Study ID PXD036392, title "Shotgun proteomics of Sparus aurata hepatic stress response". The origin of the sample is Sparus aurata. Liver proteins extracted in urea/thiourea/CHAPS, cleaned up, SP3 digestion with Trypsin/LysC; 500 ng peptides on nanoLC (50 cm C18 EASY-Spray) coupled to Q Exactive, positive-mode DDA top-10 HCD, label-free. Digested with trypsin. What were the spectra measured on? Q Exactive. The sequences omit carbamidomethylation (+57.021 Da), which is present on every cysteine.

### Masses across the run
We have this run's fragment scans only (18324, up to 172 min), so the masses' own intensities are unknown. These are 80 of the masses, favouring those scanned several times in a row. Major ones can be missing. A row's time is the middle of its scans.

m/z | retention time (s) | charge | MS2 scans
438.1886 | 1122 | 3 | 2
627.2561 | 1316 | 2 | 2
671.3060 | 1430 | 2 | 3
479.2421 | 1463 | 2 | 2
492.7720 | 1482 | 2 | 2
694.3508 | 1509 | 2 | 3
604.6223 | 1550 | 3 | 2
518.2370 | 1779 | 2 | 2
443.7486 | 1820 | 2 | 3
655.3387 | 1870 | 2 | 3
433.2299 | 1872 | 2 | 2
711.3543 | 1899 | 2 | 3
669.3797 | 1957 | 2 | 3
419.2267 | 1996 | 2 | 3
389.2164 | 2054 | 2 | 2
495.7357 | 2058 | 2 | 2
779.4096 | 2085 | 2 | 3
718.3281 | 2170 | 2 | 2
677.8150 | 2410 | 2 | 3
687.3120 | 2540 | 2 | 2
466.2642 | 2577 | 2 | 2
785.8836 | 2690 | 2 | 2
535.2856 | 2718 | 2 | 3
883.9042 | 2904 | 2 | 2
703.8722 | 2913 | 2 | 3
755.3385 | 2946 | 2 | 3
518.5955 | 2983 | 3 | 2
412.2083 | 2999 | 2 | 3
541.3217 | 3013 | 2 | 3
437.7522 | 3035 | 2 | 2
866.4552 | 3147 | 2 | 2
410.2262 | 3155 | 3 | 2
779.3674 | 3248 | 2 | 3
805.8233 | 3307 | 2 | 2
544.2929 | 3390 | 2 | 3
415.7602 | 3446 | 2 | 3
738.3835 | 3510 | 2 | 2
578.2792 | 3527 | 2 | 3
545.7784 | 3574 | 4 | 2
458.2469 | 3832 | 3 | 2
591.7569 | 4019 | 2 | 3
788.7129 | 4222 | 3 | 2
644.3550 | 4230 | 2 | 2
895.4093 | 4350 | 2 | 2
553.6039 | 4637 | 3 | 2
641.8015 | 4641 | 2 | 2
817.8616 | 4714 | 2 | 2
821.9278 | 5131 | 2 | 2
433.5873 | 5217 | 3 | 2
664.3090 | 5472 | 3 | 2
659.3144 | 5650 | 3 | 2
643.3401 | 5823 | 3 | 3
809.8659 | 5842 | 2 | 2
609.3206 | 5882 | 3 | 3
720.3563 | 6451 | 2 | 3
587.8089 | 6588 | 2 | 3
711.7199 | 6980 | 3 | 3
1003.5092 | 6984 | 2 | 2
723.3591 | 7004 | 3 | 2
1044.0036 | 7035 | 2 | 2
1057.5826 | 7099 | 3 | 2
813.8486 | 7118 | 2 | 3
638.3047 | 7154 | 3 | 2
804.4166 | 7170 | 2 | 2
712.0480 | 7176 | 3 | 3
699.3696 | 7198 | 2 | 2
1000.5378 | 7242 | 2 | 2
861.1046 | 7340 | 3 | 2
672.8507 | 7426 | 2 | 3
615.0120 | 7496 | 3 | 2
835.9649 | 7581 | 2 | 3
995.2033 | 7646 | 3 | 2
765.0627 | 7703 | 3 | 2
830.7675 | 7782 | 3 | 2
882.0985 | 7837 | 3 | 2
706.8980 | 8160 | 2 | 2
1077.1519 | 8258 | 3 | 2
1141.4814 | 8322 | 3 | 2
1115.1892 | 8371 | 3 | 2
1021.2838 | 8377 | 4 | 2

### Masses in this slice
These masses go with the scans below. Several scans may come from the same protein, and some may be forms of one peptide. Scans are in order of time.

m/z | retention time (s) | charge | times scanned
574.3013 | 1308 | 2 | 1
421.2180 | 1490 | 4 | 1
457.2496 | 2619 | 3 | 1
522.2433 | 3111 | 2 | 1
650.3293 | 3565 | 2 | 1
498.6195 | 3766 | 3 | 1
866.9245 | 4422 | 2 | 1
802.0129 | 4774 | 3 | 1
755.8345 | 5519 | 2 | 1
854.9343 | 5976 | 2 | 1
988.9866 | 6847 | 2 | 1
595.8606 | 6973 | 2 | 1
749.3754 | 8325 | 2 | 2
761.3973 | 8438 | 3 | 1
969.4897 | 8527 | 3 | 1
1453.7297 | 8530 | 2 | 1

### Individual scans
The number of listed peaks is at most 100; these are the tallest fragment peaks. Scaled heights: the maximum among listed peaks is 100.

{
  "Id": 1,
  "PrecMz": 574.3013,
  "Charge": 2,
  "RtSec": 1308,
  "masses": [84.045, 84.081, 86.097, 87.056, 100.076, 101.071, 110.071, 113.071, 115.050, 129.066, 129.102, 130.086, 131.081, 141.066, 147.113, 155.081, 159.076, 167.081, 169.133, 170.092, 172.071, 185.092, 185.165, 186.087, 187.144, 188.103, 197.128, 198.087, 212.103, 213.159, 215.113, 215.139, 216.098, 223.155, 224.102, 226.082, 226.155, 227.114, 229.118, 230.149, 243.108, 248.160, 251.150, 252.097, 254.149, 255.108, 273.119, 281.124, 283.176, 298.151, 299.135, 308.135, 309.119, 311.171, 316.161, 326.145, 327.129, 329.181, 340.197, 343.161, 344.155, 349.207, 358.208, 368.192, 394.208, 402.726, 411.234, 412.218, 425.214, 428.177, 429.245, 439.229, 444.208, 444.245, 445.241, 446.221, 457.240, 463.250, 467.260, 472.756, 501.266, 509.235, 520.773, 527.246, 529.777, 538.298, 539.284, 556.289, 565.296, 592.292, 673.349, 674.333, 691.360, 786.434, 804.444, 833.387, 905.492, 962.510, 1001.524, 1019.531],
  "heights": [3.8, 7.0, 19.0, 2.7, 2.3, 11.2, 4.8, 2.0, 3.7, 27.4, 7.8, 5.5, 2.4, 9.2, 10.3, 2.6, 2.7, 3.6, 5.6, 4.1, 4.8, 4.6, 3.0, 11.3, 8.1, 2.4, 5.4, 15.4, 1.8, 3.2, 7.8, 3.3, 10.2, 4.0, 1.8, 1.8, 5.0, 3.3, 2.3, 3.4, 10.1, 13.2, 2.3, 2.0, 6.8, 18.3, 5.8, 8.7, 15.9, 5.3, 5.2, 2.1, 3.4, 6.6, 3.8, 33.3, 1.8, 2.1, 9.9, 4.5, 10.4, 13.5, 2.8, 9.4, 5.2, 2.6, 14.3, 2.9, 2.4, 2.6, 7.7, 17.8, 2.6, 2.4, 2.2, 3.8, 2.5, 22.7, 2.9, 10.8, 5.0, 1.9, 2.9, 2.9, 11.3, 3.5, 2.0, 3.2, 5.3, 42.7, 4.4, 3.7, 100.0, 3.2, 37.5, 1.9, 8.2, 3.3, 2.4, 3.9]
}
Annotated peaks: 147.113 = y1, 248.160 = y2, 349.207 = y3, 463.250 = y4, 592.292 = y5, 691.360 = y6, 804.444 = y7, 402.726 = y7++, 905.492 = y8, 962.510 = y9, 1019.531 = y10, 129.066 = b2, 186.087 = b3, 243.108 = b4, 344.155 = b5, 457.240 = b6, 129.102 = y1-H2O, 130.086 = y1-NH3, 230.149 = y2-H2O, 445.241 = y4-H2O, 446.221 = y4-NH3, 673.349 = y6-H2O, 674.333 = y6-NH3, 786.434 = y7-H2O, 444.245 = y8-H2O++, 472.756 = y9-H2O++, 1001.524 = y10-H2O, 501.266 = y10-H2O++, 529.777 = y11-H2O++, 326.145 = b5-H2O, 439.229 = b6-H2O, 538.298 = b7-H2O, 101.071 = a2, 215.113 = a4, 316.161 = a5, 429.245 = a6, 565.296 = precursor-H2O++, 115.050 = internal GG, 131.081 = internal GT-CO, 141.066 = internal GT-H2O, 159.076 = internal GT, 172.071 = internal GGG, 185.165 = internal IV-CO, 187.144 = internal TI-CO, 188.103 = internal NT-CO, 197.128 = internal TI-H2O, 198.087 = internal NT-H2O, 213.159 = internal IV, 215.139 = internal TI, 216.098 = internal NT, 229.118 = internal VE, 273.119 = internal GGGT, 329.181 = internal GGTI, 343.161 = internal VEN, 444.208 = internal VENT, 84.045 = immonium E-H2O, 84.081 = immonium K-NH3, 86.097 = immonium L/I, 87.056 = immonium N
Assignment: AGGGTIVENTTK - almost certain
Protein: N-acetyltaurine hydrolase (PTER, A0A671VWX0)

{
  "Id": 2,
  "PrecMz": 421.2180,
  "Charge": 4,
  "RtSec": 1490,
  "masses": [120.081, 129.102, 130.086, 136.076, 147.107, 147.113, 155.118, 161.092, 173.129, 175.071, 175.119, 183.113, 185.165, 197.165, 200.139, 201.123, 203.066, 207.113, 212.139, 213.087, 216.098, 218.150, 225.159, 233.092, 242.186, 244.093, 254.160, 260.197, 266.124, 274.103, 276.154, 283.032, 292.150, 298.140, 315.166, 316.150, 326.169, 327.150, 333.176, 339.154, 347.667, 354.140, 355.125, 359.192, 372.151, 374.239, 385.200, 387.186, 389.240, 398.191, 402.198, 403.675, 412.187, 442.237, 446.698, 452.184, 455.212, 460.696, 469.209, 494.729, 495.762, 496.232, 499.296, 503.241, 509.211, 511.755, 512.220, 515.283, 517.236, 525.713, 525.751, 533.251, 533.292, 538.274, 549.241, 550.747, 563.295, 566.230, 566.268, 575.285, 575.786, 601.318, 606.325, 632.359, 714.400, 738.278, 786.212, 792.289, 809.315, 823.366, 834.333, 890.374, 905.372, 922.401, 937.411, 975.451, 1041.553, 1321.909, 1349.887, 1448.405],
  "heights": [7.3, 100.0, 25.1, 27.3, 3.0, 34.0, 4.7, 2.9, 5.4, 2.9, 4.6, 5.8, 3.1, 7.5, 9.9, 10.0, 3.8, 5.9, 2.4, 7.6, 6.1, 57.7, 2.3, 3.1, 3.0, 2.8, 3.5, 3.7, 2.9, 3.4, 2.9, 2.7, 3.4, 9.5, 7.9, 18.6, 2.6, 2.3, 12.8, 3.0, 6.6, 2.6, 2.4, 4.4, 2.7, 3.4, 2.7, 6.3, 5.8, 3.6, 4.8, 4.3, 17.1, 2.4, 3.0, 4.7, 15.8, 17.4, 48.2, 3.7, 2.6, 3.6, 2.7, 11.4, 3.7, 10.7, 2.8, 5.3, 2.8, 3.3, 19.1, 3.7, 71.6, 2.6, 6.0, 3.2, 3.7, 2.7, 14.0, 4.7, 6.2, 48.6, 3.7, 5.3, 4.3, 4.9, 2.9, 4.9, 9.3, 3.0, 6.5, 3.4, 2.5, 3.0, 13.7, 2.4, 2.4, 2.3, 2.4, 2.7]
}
Annotated peaks: 147.113 = y1, 218.150 = y2, 333.176 = y3, 533.292 = y5, 632.359 = y6, 200.139 = b2, 315.166 = b3, 566.268 = b5, 347.667 = b6++, 823.366 = b7, 412.187 = b7++, 937.411 = b8, 469.209 = b8++, 525.751 = b9++, 575.285 = b10++, 129.102 = y1-H2O, 130.086 = y1-NH3, 201.123 = y2-NH3, 316.150 = y3-NH3, 402.198 = y4-H2O, 515.283 = y5-H2O, 183.113 = b2-NH3, 298.140 = b3-NH3, 549.241 = b5-NH3, 339.154 = b6-NH3++, 403.675 = b7-NH3++, 460.696 = b8-NH3++, 517.236 = b9-NH3++, 538.274 = a5, 175.071 = internal SD-CO, 203.066 = internal SD, 216.098 = internal EN-CO, 244.093 = internal EN, 266.124 = internal HQ, 274.103 = internal SDA, 354.140 = internal QEN-H2O, 372.151 = internal QEN, 387.186 = internal LSDA, 509.211 = internal NHQE, 575.786 = b10++ isotope
Assignment: KADNHQENLVLSDAK - almost certain
Protein: Endoplasmic reticulum resident protein 27 (erp27, A0A671YHN1)

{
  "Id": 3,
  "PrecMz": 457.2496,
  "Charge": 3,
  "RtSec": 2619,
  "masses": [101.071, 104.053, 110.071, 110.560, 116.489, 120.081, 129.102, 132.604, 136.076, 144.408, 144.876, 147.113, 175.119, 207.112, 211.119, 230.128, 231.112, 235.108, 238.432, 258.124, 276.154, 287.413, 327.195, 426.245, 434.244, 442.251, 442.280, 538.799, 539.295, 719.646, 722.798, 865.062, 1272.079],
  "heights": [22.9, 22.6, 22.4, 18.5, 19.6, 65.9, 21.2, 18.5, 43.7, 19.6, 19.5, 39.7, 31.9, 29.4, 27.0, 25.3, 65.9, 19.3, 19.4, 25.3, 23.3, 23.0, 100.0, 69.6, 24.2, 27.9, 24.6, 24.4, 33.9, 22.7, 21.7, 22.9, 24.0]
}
Annotated peaks: no assignments
Assignment: not identified

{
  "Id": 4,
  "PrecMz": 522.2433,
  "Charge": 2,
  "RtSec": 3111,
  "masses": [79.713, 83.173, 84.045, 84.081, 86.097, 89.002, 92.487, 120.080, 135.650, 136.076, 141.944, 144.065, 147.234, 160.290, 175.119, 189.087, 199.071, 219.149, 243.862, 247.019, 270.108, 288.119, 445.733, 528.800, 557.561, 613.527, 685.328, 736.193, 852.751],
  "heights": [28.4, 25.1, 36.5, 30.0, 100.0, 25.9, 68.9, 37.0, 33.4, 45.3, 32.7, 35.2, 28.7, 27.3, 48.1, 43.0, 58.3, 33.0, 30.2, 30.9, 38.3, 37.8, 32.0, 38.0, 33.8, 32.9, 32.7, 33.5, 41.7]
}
Annotated peaks: 175.119 = y1, 685.328 = y5, 288.119 = b3, 199.071 = b2-H2O, 270.108 = b3-H2O, 189.087 = a2, 84.045 = immonium E-H2O, 120.080 = immonium F, 136.076 = immonium Y
Assignment: DTAAYFAER - highly likely
Protein: Annexin (LOC115571266, A0A671XDR7)

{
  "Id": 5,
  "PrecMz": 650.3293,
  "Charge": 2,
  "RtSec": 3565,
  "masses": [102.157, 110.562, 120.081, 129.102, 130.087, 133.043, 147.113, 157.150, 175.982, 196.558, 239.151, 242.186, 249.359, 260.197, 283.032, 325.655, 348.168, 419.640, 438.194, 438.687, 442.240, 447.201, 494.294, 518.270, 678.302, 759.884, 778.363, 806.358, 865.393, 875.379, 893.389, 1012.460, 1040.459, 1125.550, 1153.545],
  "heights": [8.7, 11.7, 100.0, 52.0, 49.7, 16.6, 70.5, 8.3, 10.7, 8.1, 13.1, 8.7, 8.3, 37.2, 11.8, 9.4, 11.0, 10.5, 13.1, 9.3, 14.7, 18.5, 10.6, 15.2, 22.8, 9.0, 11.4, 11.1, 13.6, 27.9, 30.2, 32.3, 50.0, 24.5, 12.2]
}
Annotated peaks: 147.113 = y1, 260.197 = y2, 494.294 = y4, 518.270 = b4, 678.302 = b5, 806.358 = b6, 893.389 = b7, 447.201 = b7++, 1040.459 = b8, 1153.545 = b9, 129.102 = y1-H2O, 130.087 = y1-NH3, 242.186 = y2-H2O, 239.151 = b2-NH3, 875.379 = b7-H2O, 438.194 = b7-H2O++, 438.687 = b7-NH3++, 778.363 = a6, 865.393 = a7, 1012.460 = a8, 1125.550 = a9, 120.081 = immonium F, 133.043 = immonium C(cam)
Assignment: VRDFCQSFLK - almost certain
Protein: Endoplasmic reticulum resident protein 27 (erp27, A0A671YHN1)

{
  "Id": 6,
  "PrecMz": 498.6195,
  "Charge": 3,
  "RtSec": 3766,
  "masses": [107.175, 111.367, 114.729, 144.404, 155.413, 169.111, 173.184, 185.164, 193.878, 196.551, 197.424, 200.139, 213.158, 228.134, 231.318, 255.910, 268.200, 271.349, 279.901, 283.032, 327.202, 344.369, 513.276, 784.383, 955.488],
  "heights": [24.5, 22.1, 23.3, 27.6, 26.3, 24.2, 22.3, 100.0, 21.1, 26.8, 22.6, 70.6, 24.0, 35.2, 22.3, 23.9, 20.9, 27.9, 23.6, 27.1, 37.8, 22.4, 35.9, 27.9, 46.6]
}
Annotated peaks: 513.276 = y5, 955.488 = y10, 213.158 = b2, 327.202 = b3, 185.164 = a2
Assignment: IVNIVSGALNHAASK - highly likely
Protein: Serine--tRNA ligase, cytoplasmic (SARS1, A0A671UBC4)

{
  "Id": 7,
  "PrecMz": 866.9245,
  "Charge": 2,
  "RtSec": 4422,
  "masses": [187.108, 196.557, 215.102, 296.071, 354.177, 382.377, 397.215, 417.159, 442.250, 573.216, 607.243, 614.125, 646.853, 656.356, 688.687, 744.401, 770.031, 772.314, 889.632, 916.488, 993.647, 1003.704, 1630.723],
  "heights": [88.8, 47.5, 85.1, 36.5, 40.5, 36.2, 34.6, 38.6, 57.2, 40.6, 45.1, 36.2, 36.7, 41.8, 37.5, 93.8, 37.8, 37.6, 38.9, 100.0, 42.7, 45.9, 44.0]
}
Annotated peaks: 744.401 = y6, 916.488 = y8, 215.102 = b2, 187.108 = a2, 354.177 = internal PQQ, 417.159 = internal VSDD
Assignment: DVVSDDSVATPQQFPK - about even
Protein: Thioredoxin reductase 1, cytoplasmic (TXNRD1, A0A671WLF3), if the peptide is right

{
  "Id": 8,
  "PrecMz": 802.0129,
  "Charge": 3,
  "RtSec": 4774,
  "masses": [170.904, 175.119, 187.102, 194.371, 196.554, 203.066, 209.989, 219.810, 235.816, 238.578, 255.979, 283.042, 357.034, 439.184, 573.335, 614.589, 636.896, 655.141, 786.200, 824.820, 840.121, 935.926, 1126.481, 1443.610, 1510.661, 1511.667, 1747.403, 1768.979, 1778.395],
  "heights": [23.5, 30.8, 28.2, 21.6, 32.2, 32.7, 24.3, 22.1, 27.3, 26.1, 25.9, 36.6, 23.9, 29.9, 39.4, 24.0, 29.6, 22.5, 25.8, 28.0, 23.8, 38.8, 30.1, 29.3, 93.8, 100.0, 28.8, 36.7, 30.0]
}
Annotated peaks: 175.119 = y1, 573.335 = y5, 1126.481 = y9, 1510.661 = y12, 203.066 = b2, 1511.667 = y12 isotope
Assignment: SDCTAGSSKPWTDCDYLAVDR - highly likely
Protein: Cystatin kininogen-type domain-containing protein (kng1, A0A671TP38)

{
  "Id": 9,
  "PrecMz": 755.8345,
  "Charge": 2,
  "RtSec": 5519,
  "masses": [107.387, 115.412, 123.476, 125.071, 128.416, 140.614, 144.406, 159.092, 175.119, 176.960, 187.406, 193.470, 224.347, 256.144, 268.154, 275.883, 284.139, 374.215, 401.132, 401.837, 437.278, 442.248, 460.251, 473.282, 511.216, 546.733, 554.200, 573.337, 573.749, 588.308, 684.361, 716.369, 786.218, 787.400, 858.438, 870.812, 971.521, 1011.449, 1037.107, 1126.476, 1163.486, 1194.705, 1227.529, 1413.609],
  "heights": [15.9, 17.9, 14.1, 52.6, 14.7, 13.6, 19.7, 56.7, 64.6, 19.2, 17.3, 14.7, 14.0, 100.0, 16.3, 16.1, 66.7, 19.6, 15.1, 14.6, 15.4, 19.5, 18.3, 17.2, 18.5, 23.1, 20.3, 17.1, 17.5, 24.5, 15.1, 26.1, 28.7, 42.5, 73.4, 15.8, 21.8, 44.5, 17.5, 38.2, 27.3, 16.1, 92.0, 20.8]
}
Against scan 8, this peptide measures about 893.36 Da lighter. The peaks in common include scan 8's y1, y5 and y9.
Annotated peaks: 175.119 = y1, 460.251 = y4, 573.337 = y5, 1011.449 = y8, 1126.476 = y9, 1227.529 = y10, 1413.609 = y11, 284.139 = b2, 256.144 = a2, 159.092 = immonium W
Assignment: PWTDCDYLAVDR - almost certain
Protein: Cystatin kininogen-type domain-containing protein (kng1, A0A671TP38)

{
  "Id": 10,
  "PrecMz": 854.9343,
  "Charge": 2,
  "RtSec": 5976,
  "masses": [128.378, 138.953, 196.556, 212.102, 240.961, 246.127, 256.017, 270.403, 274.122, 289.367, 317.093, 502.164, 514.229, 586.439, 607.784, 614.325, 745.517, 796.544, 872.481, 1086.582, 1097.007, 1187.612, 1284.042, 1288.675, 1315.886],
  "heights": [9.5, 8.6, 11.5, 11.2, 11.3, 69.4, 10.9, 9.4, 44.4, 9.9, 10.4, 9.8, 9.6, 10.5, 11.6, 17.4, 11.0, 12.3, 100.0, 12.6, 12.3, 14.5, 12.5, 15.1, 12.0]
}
Annotated peaks: 872.481 = y8, 1086.582 = y10, 1187.612 = y11, 1288.675 = y12, 274.122 = b2, 246.127 = a2
Assignment: CIFTTVDPETGVITR - highly likely
Protein: Mitochondrial amidoxime reducing component 1 (marc1, A0A671WUN7)

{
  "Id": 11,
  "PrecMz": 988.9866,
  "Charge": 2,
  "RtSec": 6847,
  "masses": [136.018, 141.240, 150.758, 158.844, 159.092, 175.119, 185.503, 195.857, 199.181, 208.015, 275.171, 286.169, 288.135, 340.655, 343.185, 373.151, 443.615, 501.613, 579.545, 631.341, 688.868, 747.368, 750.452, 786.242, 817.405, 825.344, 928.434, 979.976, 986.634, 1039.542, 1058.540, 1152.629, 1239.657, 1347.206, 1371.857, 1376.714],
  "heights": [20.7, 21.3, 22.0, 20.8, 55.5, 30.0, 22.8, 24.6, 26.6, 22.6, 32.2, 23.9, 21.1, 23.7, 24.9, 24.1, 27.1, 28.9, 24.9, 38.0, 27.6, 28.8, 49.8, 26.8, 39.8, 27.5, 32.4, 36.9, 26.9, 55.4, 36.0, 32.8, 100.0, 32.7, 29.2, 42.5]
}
Annotated peaks: 175.119 = y1, 750.452 = y6, 1039.542 = y9, 1152.629 = y10, 1239.657 = y11, 1376.714 = y12, 688.868 = y12++, 825.344 = b7, 979.976 = precursor-H2O++, 373.151 = internal WAD, 159.092 = immonium W
Assignment: EVWADHSISSDTITLFR - highly likely
Protein: Endoplasmic reticulum resident protein 27 (erp27, A0A671YHN1)

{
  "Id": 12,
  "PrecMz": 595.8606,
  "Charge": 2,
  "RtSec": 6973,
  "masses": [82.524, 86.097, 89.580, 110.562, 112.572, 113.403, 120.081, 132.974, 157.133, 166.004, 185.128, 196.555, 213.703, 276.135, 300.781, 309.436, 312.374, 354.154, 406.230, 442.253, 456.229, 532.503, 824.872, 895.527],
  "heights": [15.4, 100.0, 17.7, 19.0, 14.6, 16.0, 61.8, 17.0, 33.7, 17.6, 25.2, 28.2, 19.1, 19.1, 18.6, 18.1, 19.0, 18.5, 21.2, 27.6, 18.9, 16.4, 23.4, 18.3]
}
Annotated peaks: 406.230 = y4, 185.128 = b2, 157.133 = a2, 276.135 = internal FQ, 86.097 = immonium L/I, 120.081 = immonium F
Assignment: LALFQIVTASK - about even
Protein: Cystatin kininogen-type domain-containing protein (kng1, A0A671TP38), if the peptide is right

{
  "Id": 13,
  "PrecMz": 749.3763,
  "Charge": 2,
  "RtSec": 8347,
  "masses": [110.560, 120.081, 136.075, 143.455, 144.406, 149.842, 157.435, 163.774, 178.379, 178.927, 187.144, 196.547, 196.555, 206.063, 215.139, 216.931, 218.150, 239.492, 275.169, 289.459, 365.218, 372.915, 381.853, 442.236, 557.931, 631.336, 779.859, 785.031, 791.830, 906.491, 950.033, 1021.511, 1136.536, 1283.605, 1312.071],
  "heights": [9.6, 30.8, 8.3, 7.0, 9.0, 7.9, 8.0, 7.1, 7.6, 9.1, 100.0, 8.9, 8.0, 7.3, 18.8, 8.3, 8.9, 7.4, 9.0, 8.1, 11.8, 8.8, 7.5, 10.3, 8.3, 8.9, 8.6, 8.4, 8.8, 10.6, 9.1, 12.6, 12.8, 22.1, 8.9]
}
Annotated peaks: 218.150 = y2, 365.218 = y3, 906.491 = y8, 1021.511 = y9, 1136.536 = y10, 1283.605 = y11, 215.139 = b2, 187.144 = a2, 120.081 = immonium F
Assignment: TIFDDGELLEFAK - almost certain
Protein: N-acetyltaurine hydrolase (PTER, A0A671VWX0)

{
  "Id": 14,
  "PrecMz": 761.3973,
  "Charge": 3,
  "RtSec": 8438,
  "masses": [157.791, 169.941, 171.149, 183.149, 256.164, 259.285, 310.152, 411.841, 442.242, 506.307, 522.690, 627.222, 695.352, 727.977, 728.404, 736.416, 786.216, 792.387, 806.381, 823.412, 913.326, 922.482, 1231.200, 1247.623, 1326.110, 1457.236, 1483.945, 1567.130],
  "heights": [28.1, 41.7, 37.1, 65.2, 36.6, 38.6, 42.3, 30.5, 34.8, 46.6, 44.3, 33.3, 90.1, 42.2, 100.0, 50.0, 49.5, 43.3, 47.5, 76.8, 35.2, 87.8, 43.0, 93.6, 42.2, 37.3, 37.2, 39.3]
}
Annotated peaks: 695.352 = y7, 823.412 = y8, 922.482 = y9, 256.164 = b3, 506.307 = b5, 736.416 = b7, 1247.623 = b13, 806.381 = y8-NH3, 171.149 = a2
Assignment: VVGLHVMGPNAGDIVQGFAAAMK - highly likely
Protein: Thioredoxin reductase 1, cytoplasmic (TXNRD1, A0A671WLF3)

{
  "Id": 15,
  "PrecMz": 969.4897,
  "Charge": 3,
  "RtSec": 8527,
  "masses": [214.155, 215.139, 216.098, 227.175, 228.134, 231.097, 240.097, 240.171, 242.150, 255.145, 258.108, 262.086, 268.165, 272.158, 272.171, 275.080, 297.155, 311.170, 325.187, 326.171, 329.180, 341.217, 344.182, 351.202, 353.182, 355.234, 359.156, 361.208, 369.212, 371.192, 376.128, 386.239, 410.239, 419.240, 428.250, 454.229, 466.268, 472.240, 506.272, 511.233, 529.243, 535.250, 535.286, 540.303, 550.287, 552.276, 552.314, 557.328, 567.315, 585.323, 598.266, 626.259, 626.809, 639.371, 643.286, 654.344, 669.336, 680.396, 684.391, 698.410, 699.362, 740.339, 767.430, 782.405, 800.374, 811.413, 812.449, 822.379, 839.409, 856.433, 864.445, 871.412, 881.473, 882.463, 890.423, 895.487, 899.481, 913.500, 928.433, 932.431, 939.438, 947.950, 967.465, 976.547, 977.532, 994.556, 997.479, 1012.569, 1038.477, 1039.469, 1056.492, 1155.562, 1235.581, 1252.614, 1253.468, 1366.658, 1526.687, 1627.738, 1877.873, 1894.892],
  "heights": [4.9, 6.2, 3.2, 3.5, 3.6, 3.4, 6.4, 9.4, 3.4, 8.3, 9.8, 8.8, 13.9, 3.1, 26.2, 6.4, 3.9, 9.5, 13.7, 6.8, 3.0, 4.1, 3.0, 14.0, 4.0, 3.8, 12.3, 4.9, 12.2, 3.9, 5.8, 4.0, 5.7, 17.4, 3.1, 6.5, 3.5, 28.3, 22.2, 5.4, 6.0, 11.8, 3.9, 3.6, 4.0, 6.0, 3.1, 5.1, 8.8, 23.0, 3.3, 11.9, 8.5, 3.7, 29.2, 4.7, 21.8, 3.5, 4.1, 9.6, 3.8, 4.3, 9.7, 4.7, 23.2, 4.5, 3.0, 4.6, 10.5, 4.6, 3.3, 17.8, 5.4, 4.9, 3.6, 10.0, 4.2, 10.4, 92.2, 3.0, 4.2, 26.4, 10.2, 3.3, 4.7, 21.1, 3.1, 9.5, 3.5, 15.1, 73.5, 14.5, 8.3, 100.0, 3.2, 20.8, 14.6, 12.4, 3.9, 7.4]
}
Annotated peaks: 272.171 = y2, 419.240 = y3, 506.272 = y4, 669.336 = y5, 800.374 = y6, 871.412 = y7, 928.433 = y8, 1056.492 = y9, 1155.562 = y10, 1252.614 = y11, 626.809 = y11++, 1366.658 = y12, 1526.687 = y13, 1627.738 = y14, 1894.892 = y17, 947.950 = y17++, 997.479 = y18++, 215.139 = b2, 344.182 = b3, 472.240 = b4, 585.323 = b5, 698.410 = b6, 812.449 = b7, 913.500 = b8, 1012.569 = b9, 255.145 = y2-NH3, 1038.477 = y9-H2O, 1039.469 = y9-NH3, 1235.581 = y11-NH3, 890.423 = y16-H2O++, 1877.873 = y17-NH3, 939.438 = y17-NH3++, 326.171 = b3-H2O, 454.229 = b4-H2O, 567.315 = b5-H2O, 680.396 = b6-H2O, 895.487 = b8-H2O, 994.556 = b9-H2O, 557.328 = a5, 214.155 = internal QI-CO, 216.098 = internal NT, 227.175 = internal IL, 228.134 = internal LN, 231.097 = internal TE, 240.097 = internal EQ-H2O, 242.150 = internal QI, 258.108 = internal EQ, 262.086 = internal TC, 268.165 = internal PGI, 272.158 = internal GIT, 275.080 = internal CN, 311.170 = internal NPV, 325.187 = internal PVQ, 329.180 = internal LNT, 341.217 = internal ILN, 353.182 = internal EQI-H2O, 355.234 = internal QIL, 359.156 = internal TEQ, 369.212 = internal PGIT, 371.192 = internal EQI, 376.128 = internal TCN, 428.250 = internal LNTV, 529.243 = internal PGITC, 643.286 = internal PGITCN
Assignment: LTEQILNTVPGITCNPVQGAMYSFPR - almost certain
Protein: alanine transaminase (B6A7X7)

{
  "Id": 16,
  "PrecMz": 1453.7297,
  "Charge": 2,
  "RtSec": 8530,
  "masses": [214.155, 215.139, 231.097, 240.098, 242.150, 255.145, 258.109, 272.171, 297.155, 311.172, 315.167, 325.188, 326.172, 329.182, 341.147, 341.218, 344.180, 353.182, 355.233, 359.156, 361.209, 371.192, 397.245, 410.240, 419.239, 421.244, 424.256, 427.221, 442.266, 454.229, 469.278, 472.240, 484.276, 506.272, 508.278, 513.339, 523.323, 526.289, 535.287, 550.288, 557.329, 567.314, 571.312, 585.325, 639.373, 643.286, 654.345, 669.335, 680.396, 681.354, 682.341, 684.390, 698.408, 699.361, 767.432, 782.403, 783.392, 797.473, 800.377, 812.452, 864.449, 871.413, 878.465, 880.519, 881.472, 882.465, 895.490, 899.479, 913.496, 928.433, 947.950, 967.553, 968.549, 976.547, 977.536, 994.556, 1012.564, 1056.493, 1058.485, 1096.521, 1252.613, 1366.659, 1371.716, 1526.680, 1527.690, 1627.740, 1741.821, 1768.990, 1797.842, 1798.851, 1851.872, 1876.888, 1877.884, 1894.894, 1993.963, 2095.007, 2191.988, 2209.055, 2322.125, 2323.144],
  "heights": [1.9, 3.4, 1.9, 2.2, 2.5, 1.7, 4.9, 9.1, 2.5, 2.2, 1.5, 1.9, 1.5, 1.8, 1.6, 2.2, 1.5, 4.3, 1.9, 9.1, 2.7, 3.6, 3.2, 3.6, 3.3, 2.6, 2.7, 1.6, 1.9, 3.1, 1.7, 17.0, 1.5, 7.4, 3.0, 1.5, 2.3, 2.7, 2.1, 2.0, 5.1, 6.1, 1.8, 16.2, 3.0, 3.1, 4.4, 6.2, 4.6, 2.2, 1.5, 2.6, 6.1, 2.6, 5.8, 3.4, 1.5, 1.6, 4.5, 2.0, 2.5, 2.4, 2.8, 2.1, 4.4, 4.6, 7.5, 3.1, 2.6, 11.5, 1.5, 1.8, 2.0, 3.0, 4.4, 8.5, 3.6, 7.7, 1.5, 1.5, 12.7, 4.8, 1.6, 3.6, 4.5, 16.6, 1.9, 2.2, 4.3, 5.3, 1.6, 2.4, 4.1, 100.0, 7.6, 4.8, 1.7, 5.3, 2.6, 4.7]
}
The same neutral mass as scan 15, at another charge and at about the same time. Shared peaks include scan 15's y8, y9, y11, y12, y13, y14, y17 and y17++.
Annotated peaks: 272.171 = y2, 419.239 = y3, 506.272 = y4, 669.335 = y5, 800.377 = y6, 871.413 = y7, 928.433 = y8, 1056.493 = y9, 1252.613 = y11, 1366.659 = y12, 1526.680 = y13, 1627.740 = y14, 1797.842 = y16, 1894.894 = y17, 947.950 = y17++, 1993.963 = y18, 2095.007 = y19, 2209.055 = y20, 2322.125 = y21, 215.139 = b2, 344.180 = b3, 472.240 = b4, 585.325 = b5, 698.408 = b6, 812.452 = b7, 913.496 = b8, 1012.564 = b9, 255.145 = y2-NH3, 1876.888 = y17-H2O, 1096.521 = y20-NH3++, 326.172 = b3-H2O, 454.229 = b4-H2O, 567.314 = b5-H2O, 680.396 = b6-H2O, 895.490 = b8-H2O, 994.556 = b9-H2O, 557.329 = a5, 214.155 = internal QI-CO, 231.097 = internal TE, 240.098 = internal EQ-H2O, 242.150 = internal QI, 258.109 = internal EQ, 297.155 = internal NTV-H2O, 311.172 = internal NPV, 315.167 = internal NTV, 325.188 = internal PVQ, 329.182 = internal LNT, 341.147 = internal TEQ-H2O, 341.218 = internal ILN, 353.182 = internal EQI-H2O, 355.233 = internal QIL, 359.156 = internal TEQ, 371.192 = internal EQI, 442.266 = internal ILNT, 469.278 = internal QILN, 484.276 = internal EQIL, 643.286 = internal PGITCN, 1527.690 = y13 isotope, 1798.851 = y16 isotope, 1877.884 = y17-H2O isotope, 2323.144 = y21 isotope
Assignment: LTEQILNTVPGITCNPVQGAMYSFPR - almost certain
Protein: alanine transaminase (B6A7X7)

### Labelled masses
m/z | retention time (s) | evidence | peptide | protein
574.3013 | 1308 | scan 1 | AGGGTIVENTTK | PTER
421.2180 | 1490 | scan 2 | KADNHQENLVLSDAK | erp27
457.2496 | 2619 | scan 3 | unknown | -
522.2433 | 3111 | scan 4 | DTAAYFAER | Annexin (A0A671XDR7)
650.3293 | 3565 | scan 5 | VRDFCQSFLK | erp27
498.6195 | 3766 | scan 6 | IVNIVSGALNHAASK | SARS1
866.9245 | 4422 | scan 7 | DVVSDDSVATPQQFPK (uncertain) | TXNRD1, if the peptide is right
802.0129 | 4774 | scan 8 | SDCTAGSSKPWTDCDYLAVDR | kng1
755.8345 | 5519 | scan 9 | PWTDCDYLAVDR | kng1
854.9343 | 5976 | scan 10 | CIFTTVDPETGVITR | marc1
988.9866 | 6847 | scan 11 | EVWADHSISSDTITLFR | erp27
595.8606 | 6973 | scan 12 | LALFQIVTASK (uncertain) | kng1, if the peptide is right
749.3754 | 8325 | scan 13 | TIFDDGELLEFAK | PTER
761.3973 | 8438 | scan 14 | VVGLHVMGPNAGDIVQGFAAAMK | TXNRD1
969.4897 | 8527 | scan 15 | LTEQILNTVPGITCNPVQGAMYSFPR | alanine transaminase (B6A7X7)
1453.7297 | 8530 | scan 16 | LTEQILNTVPGITCNPVQGAMYSFPR | alanine transaminase (B6A7X7)

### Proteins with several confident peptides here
- Scans 1 and 13: 2 peptides of N-acetyltaurine hydrolase (PTER, A0A671VWX0). These scans cover residues 90-101 and 234-246 of its 349 residues.
- Scans 2, 5 and 11: 3 peptides of Endoplasmic reticulum resident protein 27 (erp27, A0A671YHN1). These scans cover residues 77-108 and 228-237 of its 254 residues.
- Scans 8 and 9: 2 peptides of Cystatin kininogen-type domain-containing protein (kng1, A0A671TP38). These scans cover residues 89-109 of its 380 residues. Scan 12 may belong here too.